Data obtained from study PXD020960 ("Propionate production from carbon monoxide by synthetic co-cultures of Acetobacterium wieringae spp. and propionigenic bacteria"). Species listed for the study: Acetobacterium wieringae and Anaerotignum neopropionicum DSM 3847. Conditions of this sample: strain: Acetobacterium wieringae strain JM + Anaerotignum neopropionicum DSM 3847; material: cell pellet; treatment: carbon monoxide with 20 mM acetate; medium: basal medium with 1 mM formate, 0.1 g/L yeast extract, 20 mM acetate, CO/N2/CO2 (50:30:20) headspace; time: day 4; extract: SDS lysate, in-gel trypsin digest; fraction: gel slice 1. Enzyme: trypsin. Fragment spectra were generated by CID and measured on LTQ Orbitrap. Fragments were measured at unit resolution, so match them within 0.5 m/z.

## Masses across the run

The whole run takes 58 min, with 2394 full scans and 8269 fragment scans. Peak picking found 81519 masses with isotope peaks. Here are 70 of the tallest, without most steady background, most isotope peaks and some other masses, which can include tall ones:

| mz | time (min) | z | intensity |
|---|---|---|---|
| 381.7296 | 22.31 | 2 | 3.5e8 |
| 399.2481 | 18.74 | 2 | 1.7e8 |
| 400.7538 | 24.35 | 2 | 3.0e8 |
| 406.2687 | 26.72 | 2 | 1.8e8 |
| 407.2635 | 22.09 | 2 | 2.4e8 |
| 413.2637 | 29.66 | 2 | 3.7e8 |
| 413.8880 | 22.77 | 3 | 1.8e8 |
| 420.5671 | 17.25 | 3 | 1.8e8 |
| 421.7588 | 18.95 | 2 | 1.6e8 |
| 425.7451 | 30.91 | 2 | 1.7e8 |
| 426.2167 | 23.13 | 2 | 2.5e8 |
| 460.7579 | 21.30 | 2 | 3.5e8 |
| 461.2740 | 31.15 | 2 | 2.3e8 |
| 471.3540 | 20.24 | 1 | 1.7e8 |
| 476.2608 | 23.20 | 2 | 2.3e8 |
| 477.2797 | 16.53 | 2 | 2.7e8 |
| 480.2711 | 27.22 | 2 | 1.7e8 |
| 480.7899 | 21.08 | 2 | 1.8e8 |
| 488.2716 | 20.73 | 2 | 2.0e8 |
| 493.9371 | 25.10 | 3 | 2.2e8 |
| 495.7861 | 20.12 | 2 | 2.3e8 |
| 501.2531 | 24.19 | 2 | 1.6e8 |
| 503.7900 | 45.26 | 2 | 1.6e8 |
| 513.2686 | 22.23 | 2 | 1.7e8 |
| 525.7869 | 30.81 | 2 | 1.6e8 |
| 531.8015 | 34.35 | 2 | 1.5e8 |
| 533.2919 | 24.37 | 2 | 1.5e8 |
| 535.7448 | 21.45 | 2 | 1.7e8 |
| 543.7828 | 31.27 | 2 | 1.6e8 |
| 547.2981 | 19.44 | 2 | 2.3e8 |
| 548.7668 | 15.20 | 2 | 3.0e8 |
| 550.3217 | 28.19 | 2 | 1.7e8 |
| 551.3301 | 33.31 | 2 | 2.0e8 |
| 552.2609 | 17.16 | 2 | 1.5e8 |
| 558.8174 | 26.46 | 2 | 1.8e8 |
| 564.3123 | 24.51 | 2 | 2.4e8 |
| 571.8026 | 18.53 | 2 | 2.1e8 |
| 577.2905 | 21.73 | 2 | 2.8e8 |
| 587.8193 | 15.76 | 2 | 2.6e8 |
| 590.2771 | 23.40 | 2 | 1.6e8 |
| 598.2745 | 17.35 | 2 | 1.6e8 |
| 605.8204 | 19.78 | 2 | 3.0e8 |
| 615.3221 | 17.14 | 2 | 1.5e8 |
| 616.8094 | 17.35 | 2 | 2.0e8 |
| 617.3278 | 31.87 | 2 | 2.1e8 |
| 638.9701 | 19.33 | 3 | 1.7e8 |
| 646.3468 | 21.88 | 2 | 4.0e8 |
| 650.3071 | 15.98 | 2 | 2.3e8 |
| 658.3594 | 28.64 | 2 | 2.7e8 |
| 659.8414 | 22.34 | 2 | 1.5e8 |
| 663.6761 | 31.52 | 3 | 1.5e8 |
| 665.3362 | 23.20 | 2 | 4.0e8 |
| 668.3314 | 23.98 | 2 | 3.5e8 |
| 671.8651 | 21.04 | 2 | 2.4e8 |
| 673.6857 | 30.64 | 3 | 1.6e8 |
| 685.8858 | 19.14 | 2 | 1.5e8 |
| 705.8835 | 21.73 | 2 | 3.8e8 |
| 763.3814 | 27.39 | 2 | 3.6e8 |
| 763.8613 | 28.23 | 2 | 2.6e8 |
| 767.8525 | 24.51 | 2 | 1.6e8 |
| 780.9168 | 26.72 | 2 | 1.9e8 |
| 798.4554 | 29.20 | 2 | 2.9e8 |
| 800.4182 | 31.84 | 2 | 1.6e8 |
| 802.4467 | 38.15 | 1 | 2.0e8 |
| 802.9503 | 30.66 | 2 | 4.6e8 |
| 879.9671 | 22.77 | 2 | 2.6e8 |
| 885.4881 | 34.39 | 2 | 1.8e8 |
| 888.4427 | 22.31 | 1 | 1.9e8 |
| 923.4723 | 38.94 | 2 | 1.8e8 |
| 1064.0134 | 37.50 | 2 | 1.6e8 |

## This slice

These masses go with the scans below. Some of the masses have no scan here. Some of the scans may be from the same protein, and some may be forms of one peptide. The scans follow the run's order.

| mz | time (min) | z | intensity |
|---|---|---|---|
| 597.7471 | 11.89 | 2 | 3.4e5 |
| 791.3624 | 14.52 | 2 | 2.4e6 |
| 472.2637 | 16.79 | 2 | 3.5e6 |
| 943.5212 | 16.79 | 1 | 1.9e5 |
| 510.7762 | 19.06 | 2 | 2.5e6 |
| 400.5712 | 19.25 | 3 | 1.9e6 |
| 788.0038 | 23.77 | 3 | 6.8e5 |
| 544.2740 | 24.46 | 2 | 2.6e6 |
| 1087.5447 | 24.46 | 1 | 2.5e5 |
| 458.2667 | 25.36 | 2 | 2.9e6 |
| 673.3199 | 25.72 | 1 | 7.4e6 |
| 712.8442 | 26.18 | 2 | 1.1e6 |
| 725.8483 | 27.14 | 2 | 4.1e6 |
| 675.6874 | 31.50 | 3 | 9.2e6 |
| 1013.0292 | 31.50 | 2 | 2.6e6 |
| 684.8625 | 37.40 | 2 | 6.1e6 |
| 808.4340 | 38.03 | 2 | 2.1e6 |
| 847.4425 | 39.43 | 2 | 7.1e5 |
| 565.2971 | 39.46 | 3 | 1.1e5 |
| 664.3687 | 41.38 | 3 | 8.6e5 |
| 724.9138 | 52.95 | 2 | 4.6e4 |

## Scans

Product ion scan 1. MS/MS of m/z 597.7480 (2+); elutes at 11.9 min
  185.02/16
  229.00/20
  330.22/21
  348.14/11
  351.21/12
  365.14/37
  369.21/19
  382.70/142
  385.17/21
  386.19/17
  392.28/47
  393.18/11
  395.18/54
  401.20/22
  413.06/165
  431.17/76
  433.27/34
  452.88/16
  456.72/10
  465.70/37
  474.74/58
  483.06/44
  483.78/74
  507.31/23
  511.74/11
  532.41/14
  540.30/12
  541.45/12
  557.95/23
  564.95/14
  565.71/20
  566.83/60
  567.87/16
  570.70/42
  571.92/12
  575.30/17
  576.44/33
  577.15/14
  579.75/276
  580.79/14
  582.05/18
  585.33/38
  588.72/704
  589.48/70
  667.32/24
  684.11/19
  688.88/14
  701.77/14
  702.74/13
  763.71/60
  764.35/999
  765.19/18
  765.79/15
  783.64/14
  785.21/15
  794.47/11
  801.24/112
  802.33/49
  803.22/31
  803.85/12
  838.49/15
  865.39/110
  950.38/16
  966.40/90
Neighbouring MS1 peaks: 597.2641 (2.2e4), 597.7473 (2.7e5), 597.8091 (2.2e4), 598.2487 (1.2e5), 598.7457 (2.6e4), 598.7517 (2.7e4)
Peak identities: 392.28 y3, 507.31 y4, 667.32 y5, 764.35 y6, 382.70 y6(2+), 865.39 y7, 433.27 y7(2+), 966.40 y8, 483.78 y8(2+), 229.00 b2, 330.22 b3, 431.17 b4, 413.06 b4-H2O, 588.72 prec-H2O(2+), 393.18 y3 13C, 765.19 y6 13C
Candidates:
  LDTTPC[Carbamidomethyl]DC[Carbamidomethyl]GR (secure)
Source protein: a variant or close relative of Phenylacetate-coenzyme A ligase (ACWI_22450, A0A1F2PG52)

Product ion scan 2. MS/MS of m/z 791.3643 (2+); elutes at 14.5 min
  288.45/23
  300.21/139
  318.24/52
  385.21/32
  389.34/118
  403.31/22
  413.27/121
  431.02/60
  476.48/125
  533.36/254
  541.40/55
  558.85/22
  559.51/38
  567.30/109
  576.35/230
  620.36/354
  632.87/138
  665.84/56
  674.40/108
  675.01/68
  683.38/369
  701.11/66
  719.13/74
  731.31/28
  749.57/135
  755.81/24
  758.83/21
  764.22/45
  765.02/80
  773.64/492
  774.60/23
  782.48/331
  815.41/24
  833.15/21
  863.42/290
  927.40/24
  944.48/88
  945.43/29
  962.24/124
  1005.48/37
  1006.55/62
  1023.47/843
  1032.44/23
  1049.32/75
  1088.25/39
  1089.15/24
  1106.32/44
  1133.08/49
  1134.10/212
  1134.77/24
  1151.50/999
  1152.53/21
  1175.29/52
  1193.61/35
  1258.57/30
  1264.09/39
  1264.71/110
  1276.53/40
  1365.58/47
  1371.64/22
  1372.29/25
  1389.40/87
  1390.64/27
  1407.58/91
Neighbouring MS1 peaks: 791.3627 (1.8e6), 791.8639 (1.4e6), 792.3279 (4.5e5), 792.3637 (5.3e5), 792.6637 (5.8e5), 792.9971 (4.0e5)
Peak identities: 389.34 y3, 476.48 y4, 533.36 y5, 620.36 y6, 749.57 y7, 863.42 y8, 1023.47 y9, 1151.50 y10, 576.35 y10(2+), 1264.71 y11, 632.87 y11(2+), 1365.58 y12, 683.38 y12(2+), 318.24 b3, 719.13 b6, 962.24 b8, 1049.32 b9, 1106.32 b10, 1193.61 b11, 1407.58 b13, 731.31 y7-H2O, 1005.48 y9-H2O, 1006.55 y9-NH3, 567.30 y10-H2O(2+), 674.40 y12-H2O(2+), 300.21 b3-H2O, 413.27 b4-H2O, 541.40 b5-H2O, 815.41 b7-H2O, 944.48 b8-H2O, 1032.44 b9-NH3, 1276.53 b12-H2O, 403.31 a4, 782.48 prec-H2O(2+), 1152.53 y10 13C
Candidates:
  SETIQC[Carbamidomethyl]NESGSTLR (secure)
Source protein: 3-phosphoshikimate 1-carboxyvinyltransferase (aroA, A0A5D0WP72)

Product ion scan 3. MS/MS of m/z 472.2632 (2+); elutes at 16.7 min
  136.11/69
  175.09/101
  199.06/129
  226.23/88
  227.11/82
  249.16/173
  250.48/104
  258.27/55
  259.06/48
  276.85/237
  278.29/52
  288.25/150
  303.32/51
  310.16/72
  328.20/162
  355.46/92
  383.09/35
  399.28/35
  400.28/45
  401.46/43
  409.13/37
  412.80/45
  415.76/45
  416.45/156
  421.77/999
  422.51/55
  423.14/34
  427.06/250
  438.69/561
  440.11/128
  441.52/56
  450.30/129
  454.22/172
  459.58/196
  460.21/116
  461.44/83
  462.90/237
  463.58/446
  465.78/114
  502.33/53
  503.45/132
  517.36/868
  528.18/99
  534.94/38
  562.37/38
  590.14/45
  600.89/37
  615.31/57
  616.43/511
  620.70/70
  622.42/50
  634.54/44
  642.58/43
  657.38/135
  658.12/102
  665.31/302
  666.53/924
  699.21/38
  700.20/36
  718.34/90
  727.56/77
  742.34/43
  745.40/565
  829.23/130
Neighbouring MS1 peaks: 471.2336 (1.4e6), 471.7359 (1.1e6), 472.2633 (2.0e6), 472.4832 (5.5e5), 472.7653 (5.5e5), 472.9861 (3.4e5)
Peak identities: 175.09 y1, 288.25 y2, 416.45 y3, 517.36 y4, 616.43 y5, 745.40 y6, 421.77 y7(2+), 199.06 b2, 328.20 b3, 528.18 b5, 310.16 b3-H2O, 463.58 prec-H2O(2+)
Candidates:
  TPEVTQLR (secure)
Source protein: GH3 auxin-responsive promoter family protein (LNN31_04610, A0ABY6HGQ3)

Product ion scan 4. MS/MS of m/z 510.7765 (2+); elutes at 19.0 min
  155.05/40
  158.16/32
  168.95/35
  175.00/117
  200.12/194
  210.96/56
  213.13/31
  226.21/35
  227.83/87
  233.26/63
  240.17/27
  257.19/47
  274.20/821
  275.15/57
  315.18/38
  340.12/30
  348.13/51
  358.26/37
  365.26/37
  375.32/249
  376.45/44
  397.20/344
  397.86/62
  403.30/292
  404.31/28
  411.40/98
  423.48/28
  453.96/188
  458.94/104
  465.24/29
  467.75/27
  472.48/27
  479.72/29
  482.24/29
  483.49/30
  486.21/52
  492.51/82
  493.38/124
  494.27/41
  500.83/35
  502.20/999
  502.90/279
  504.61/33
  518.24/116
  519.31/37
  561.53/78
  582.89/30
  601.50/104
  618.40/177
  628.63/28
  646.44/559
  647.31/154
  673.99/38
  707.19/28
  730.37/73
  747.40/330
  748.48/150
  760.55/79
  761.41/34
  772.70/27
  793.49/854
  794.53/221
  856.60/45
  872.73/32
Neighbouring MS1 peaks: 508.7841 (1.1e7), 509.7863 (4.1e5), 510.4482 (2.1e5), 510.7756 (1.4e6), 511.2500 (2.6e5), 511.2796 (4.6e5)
Peak identities: 274.20 y2, 403.30 y3, 518.24 y4, 646.44 y5, 793.49 y6, 397.20 y6(2+), 453.96 y7(2+), 375.32 b3, 618.40 b5, 747.40 b6, 158.16 y1-NH3, 257.19 y2-NH3, 358.26 b3-NH3, 486.21 b4-NH3, 730.37 b6-NH3, 200.12 a2, 502.20 prec-H2O(2+), 376.45 b3 13C, 404.31 y3 13C, 519.31 y4 13C, 647.31 y5 13C, 748.48 b6 13C, 794.53 y6 13C
Candidates:
  NLFKDEVR (secure)
Source protein: GMP synthase [glutamine-hydrolyzing] (guaA, A0A5D0WKJ9)

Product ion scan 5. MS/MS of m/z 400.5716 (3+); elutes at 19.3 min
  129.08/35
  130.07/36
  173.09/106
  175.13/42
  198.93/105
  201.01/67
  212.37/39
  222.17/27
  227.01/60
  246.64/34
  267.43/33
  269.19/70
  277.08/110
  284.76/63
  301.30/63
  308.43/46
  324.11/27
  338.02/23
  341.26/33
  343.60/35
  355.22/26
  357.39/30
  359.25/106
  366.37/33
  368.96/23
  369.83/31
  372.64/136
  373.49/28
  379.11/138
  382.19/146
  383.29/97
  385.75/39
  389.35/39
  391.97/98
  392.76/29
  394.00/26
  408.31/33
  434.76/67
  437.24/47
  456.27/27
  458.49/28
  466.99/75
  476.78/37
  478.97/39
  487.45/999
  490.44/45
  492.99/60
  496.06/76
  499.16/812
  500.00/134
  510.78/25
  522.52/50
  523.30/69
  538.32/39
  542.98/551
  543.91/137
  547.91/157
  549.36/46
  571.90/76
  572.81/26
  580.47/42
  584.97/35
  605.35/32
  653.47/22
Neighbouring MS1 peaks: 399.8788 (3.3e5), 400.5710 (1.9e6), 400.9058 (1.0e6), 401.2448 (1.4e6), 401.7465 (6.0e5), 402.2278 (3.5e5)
Peak identities: none
Candidates: no peptide assigned

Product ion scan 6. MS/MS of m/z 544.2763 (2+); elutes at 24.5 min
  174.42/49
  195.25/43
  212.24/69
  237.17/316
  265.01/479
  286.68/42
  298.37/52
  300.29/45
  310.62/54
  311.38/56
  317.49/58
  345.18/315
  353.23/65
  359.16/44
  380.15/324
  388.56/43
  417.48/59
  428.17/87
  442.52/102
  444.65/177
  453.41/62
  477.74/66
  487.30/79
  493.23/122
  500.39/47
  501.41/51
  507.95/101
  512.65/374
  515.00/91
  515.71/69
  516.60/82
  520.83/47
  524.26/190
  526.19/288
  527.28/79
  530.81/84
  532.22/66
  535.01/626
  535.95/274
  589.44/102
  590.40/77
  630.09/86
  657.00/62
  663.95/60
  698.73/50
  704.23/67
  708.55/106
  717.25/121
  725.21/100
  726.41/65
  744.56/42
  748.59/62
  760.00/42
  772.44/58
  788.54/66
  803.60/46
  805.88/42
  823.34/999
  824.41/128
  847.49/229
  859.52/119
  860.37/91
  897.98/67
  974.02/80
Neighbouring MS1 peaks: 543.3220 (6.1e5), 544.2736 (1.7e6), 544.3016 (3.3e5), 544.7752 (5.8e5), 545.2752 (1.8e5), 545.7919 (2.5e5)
Peak identities: 345.18 y3, 708.55 y6, 823.34 y7, 265.01 b2, 380.15 b3, 725.21 b6-H2O, 237.17 a2, 535.01 prec-H2O(2+), 824.41 y7 13C
Candidates:
  TYDYTVGLR (probable)
Source protein: GMP synthase [glutamine-hydrolyzing] (guaA, A0A5D0WKJ9)

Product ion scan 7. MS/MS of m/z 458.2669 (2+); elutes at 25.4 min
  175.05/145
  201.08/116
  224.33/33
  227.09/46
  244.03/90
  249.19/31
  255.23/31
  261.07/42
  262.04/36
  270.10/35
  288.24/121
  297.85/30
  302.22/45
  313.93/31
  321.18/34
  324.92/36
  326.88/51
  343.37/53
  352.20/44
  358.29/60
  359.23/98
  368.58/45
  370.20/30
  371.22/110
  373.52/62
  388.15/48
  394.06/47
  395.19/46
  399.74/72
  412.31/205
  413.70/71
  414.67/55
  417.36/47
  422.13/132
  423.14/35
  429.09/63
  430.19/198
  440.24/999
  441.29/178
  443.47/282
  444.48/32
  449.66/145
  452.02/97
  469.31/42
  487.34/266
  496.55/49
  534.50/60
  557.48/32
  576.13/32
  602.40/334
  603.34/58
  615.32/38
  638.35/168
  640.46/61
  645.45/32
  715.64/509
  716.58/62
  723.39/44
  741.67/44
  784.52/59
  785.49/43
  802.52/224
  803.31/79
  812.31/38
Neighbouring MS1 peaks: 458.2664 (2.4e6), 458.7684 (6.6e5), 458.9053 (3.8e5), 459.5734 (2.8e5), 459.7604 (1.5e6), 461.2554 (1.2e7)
Peak identities: 175.05 y1, 288.24 y2, 359.23 y3, 487.34 y4, 602.40 y5, 715.64 y6, 802.52 y7, 201.08 b2, 784.52 y7-H2O, 723.39 b7-H2O, 603.34 y5 13C, 716.58 y6 13C
Candidates:
  ISIDQALR (secure)
Source protein: GH3 auxin-responsive promoter family protein (LNN31_04610, A0ABY6HGQ3)

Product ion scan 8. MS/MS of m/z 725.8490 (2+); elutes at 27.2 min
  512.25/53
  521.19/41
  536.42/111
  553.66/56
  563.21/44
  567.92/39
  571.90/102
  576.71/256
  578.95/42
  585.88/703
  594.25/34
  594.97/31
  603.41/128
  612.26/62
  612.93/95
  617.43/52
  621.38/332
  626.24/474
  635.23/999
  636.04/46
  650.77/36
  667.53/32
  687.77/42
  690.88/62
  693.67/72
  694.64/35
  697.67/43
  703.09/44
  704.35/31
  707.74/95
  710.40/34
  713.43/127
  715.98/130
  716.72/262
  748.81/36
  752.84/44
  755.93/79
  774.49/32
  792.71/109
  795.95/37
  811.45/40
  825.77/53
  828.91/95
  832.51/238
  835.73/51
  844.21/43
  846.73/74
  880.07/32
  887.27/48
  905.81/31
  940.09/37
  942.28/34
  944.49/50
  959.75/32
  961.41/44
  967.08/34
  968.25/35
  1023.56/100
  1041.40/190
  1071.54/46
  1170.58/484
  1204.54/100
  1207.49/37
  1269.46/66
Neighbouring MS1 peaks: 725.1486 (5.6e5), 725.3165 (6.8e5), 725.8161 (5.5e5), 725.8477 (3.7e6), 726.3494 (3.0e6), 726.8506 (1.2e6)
Peak identities: none
Candidates: no confident match

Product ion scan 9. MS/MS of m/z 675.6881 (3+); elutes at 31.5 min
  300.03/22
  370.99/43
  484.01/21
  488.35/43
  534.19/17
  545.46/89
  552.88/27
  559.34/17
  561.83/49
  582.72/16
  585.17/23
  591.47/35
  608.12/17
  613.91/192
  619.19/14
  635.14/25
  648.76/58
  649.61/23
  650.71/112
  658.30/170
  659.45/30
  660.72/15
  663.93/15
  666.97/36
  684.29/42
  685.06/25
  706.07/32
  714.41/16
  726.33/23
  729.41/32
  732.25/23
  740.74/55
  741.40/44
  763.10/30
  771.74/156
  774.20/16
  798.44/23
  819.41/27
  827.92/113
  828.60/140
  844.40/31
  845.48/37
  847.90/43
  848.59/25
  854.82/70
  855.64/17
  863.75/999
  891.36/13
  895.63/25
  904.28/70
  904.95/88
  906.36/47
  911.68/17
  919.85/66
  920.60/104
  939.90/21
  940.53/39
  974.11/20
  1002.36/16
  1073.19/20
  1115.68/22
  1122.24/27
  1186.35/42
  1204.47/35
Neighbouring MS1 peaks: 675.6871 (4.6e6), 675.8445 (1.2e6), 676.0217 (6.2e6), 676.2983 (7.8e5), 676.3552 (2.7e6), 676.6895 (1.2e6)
Peak identities: 545.46 y5, 658.30 y6, 729.41 y7, 844.40 y8, 650.71 y12(2+), 771.74 y14(2+), 827.92 y15(2+), 863.75 y16(2+), 919.85 y17(2+), 613.91 y17(3+), 300.03 b3, 370.99 b4, 726.33 b7, 648.76 b12(2+), 684.29 b13(2+), 798.44 b15(2+), 847.90 b16(2+), 904.95 b17(2+), 939.90 b18(2+), 659.45 y6 13C
Candidates:
  DAIALNQPDKDDAIDVLAK (secure)
Source protein: Nicotinate-nucleotide--dimethylbenzimidazole phosphoribosyltransferase (cobT_1, A0A1F2PFH1)

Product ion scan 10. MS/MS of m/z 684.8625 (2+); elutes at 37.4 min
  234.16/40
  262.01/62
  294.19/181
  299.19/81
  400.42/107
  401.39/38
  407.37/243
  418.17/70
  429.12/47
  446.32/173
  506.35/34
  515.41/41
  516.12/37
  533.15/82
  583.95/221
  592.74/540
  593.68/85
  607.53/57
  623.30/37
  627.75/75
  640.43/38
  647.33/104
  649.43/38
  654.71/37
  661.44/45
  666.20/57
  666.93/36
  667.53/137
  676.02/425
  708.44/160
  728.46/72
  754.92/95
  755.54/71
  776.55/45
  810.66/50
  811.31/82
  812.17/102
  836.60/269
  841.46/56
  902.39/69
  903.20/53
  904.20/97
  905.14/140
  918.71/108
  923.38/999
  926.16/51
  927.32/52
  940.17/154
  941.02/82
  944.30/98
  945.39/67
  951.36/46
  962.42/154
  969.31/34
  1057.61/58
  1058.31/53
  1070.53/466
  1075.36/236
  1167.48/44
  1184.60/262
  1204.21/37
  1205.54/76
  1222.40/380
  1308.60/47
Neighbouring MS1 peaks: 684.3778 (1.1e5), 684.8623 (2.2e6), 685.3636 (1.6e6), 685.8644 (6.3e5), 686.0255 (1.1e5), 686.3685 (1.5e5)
Peak identities: 294.19 y2, 407.37 y3, 506.35 y4, 708.44 y6, 836.60 y7, 923.38 y8, 1070.53 y9, 1184.60 y10, 592.74 y10(2+), 649.43 y11(2+), 299.19 b3, 446.32 b4, 533.15 b5, 661.44 b6, 776.55 b7, 962.42 b9, 1075.36 b10, 1222.40 b11, 1167.48 y10-NH3, 583.95 y10-H2O(2+), 429.12 b4-NH3, 515.41 b5-H2O, 516.12 b5-NH3, 944.30 b9-H2O, 1057.61 b10-H2O, 1205.54 b11-NH3, 418.17 a4, 676.02 prec-H2O(2+)
Candidates:
  ALNFSQDSVLFK (secure)
Source protein: GMP synthase [glutamine-hydrolyzing] (guaA, A0A5D0WKJ9)

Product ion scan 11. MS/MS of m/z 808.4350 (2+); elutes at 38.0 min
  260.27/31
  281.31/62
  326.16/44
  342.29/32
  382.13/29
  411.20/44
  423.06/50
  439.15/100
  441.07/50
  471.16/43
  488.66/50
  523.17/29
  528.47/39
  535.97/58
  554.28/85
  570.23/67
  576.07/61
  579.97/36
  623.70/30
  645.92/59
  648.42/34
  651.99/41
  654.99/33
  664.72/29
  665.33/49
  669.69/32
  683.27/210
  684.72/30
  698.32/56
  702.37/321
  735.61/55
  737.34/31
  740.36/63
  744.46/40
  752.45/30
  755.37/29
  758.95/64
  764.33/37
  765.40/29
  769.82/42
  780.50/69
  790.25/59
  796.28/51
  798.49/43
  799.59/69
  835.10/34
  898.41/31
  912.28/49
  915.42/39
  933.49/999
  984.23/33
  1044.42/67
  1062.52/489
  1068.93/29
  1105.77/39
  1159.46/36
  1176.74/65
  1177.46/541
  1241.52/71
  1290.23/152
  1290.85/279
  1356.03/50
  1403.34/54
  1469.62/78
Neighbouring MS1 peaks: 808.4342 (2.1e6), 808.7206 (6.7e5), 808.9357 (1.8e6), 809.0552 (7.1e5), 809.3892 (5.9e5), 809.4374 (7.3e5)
Peak identities: 260.27 y2, 648.42 y5, 933.49 y8, 1062.52 y9, 1177.46 y10, 1290.85 y11, 645.92 y11(2+), 702.37 y12(2+), 758.95 y13(2+), 326.16 b3, 439.15 b4, 554.28 b5, 683.27 b6, 780.50 b7, 1241.52 b11, 1469.62 b13, 471.16 y4-NH3, 915.42 y8-H2O, 1044.42 y9-H2O, 1159.46 y10-H2O, 665.33 b6-H2O, 411.20 a4
Candidates:
  VLLLDEPTSC[Carbamidomethyl]LDLK (secure)
Source protein: ABC transporter ATP-binding protein (fhuC, A0A1F2PD54)

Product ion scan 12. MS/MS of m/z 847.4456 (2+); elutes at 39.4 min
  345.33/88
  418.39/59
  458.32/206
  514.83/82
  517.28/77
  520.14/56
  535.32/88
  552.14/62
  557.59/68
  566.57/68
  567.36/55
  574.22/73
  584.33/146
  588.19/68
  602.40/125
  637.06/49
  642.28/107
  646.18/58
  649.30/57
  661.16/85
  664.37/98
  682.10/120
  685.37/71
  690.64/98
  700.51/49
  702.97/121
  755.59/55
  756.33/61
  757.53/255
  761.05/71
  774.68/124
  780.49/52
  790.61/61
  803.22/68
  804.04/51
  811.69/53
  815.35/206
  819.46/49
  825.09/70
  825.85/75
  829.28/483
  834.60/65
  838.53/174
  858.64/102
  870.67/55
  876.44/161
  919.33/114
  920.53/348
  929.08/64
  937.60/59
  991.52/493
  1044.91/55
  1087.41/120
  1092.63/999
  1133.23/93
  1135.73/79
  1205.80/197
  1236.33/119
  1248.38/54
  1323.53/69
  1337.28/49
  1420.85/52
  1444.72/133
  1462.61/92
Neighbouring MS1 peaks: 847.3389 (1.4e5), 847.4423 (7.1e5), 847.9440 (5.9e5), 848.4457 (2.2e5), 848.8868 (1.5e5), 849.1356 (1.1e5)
Peak identities: 345.33 y3, 458.32 y4, 642.28 y6, 757.53 y7, 920.53 y8, 991.52 y9, 1092.63 y10, 1205.80 y11, 1420.85 y13, 602.40 b6, 937.60 b9, 1462.61 b14, 584.33 b6-H2O, 685.37 b7-H2O, 756.33 b8-H2O, 919.33 b9-H2O, 1444.72 b14-H2O, 574.22 a6, 838.53 prec-H2O(2+)
Candidates:
  SEGSQITAYDAILLGR (secure)
Source protein: ABC transporter ATP-binding protein (fhuC, A0A1F2PD54)

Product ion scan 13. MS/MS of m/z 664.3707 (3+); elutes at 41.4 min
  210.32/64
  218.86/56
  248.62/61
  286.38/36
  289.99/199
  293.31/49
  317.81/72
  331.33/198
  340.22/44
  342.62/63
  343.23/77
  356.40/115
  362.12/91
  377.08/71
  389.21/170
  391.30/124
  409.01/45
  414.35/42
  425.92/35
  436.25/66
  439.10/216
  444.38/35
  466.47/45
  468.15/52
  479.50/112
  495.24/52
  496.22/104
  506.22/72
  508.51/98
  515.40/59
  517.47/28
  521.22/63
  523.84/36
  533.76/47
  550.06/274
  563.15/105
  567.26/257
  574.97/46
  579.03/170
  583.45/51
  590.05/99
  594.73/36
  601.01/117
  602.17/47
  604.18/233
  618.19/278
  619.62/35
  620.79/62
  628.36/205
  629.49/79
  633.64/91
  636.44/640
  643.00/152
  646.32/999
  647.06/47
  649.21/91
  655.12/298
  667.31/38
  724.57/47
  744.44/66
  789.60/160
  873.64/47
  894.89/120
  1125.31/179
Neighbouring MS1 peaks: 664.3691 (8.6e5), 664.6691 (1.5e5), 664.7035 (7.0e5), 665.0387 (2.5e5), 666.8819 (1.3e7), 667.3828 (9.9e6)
Peak identities: none
Candidates: no reliable match

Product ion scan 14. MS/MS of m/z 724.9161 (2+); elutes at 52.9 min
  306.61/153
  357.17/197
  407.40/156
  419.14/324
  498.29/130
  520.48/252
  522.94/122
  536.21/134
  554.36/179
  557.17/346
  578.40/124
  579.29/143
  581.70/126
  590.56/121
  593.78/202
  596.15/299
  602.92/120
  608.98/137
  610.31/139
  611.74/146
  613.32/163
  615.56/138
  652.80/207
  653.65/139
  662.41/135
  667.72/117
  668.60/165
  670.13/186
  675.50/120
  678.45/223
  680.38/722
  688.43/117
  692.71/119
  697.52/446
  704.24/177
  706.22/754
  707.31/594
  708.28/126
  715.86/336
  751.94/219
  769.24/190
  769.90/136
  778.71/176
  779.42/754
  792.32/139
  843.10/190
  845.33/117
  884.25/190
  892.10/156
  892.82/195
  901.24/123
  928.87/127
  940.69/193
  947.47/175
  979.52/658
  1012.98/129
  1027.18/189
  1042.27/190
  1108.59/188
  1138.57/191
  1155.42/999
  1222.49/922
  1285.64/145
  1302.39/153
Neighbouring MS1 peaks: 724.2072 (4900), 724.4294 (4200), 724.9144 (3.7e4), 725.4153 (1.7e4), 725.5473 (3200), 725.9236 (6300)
Peak identities: 407.40 y3, 520.48 y4, 680.38 y5, 779.42 y6, 979.52 y8, 1108.59 y9, 1222.49 y10, 611.74 y10(2+), 557.17 b5, 670.13 b6, 769.24 b7, 1155.42 b10, 1138.57 b10-NH3, 1285.64 b11-NH3, 715.86 prec-H2O(2+)
Candidates:
  ILNESLVC[Carbamidomethyl]LLFK (secure)
Source protein: DNA mismatch repair protein MutL (mutL, A0A5D0WXE6)

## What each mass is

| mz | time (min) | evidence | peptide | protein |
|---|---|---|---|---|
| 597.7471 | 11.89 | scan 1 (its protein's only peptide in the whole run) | LDTTPC[Carbamidomethyl]DC[Carbamidomethyl]GR | a variant or close relative of Phenylacetate-coenzyme A ligase (A0A1F2PG52) (rests on one peptide) |
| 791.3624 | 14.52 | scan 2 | SETIQC[Carbamidomethyl]NESGSTLR | aroA |
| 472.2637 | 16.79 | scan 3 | TPEVTQLR | GH3 auxin-responsive promoter family protein (A0ABY6HGQ3) |
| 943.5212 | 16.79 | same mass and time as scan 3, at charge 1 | TPEVTQLR | GH3 auxin-responsive promoter family protein (A0ABY6HGQ3) |
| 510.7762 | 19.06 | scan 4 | NLFKDEVR | guaA |
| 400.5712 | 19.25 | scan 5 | not assigned | - |
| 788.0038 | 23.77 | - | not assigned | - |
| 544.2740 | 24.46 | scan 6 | TYDYTVGLR | guaA |
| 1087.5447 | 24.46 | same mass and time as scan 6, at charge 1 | TYDYTVGLR | guaA |
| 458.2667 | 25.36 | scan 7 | ISIDQALR | GH3 auxin-responsive promoter family protein (A0ABY6HGQ3) |
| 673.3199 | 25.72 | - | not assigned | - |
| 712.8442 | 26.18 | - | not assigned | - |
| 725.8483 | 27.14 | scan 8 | not assigned | - |
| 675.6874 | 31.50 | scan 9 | DAIALNQPDKDDAIDVLAK | Nicotinate-nucleotide--dimethylbenzimidazole phosphoribosyltransferase (A0A1F2PFH1) |
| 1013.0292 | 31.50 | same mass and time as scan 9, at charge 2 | DAIALNQPDKDDAIDVLAK | Nicotinate-nucleotide--dimethylbenzimidazole phosphoribosyltransferase (A0A1F2PFH1) |
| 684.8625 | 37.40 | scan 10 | ALNFSQDSVLFK | guaA |
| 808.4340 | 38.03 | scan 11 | VLLLDEPTSC[Carbamidomethyl]LDLK | fhuC |
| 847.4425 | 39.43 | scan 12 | SEGSQITAYDAILLGR | fhuC |
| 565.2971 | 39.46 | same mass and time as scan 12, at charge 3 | SEGSQITAYDAILLGR | fhuC |
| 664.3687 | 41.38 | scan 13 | not assigned | - |
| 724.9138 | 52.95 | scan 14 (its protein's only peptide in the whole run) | ILNESLVC[Carbamidomethyl]LLFK | mutL (rests on one peptide) |

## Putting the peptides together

- Scans 3 and 7: 2 peptides of GH3 auxin-responsive promoter family protein (LNN31_04610, A0ABY6HGQ3). These scans cover residues 45-52 and 270-277 of its 573 residues.
- Scans 4, 6 and 10: 3 peptides of GMP synthase [glutamine-hydrolyzing] (guaA, A0A5D0WKJ9). These scans cover residues 112-123, 367-374 and 454-462 of its 514 residues.
- Scans 11 and 12: 2 peptides of ABC transporter ATP-binding protein (fhuC, A0A1F2PD54). These scans cover residues 85-100 and 156-169 of its 251 residues.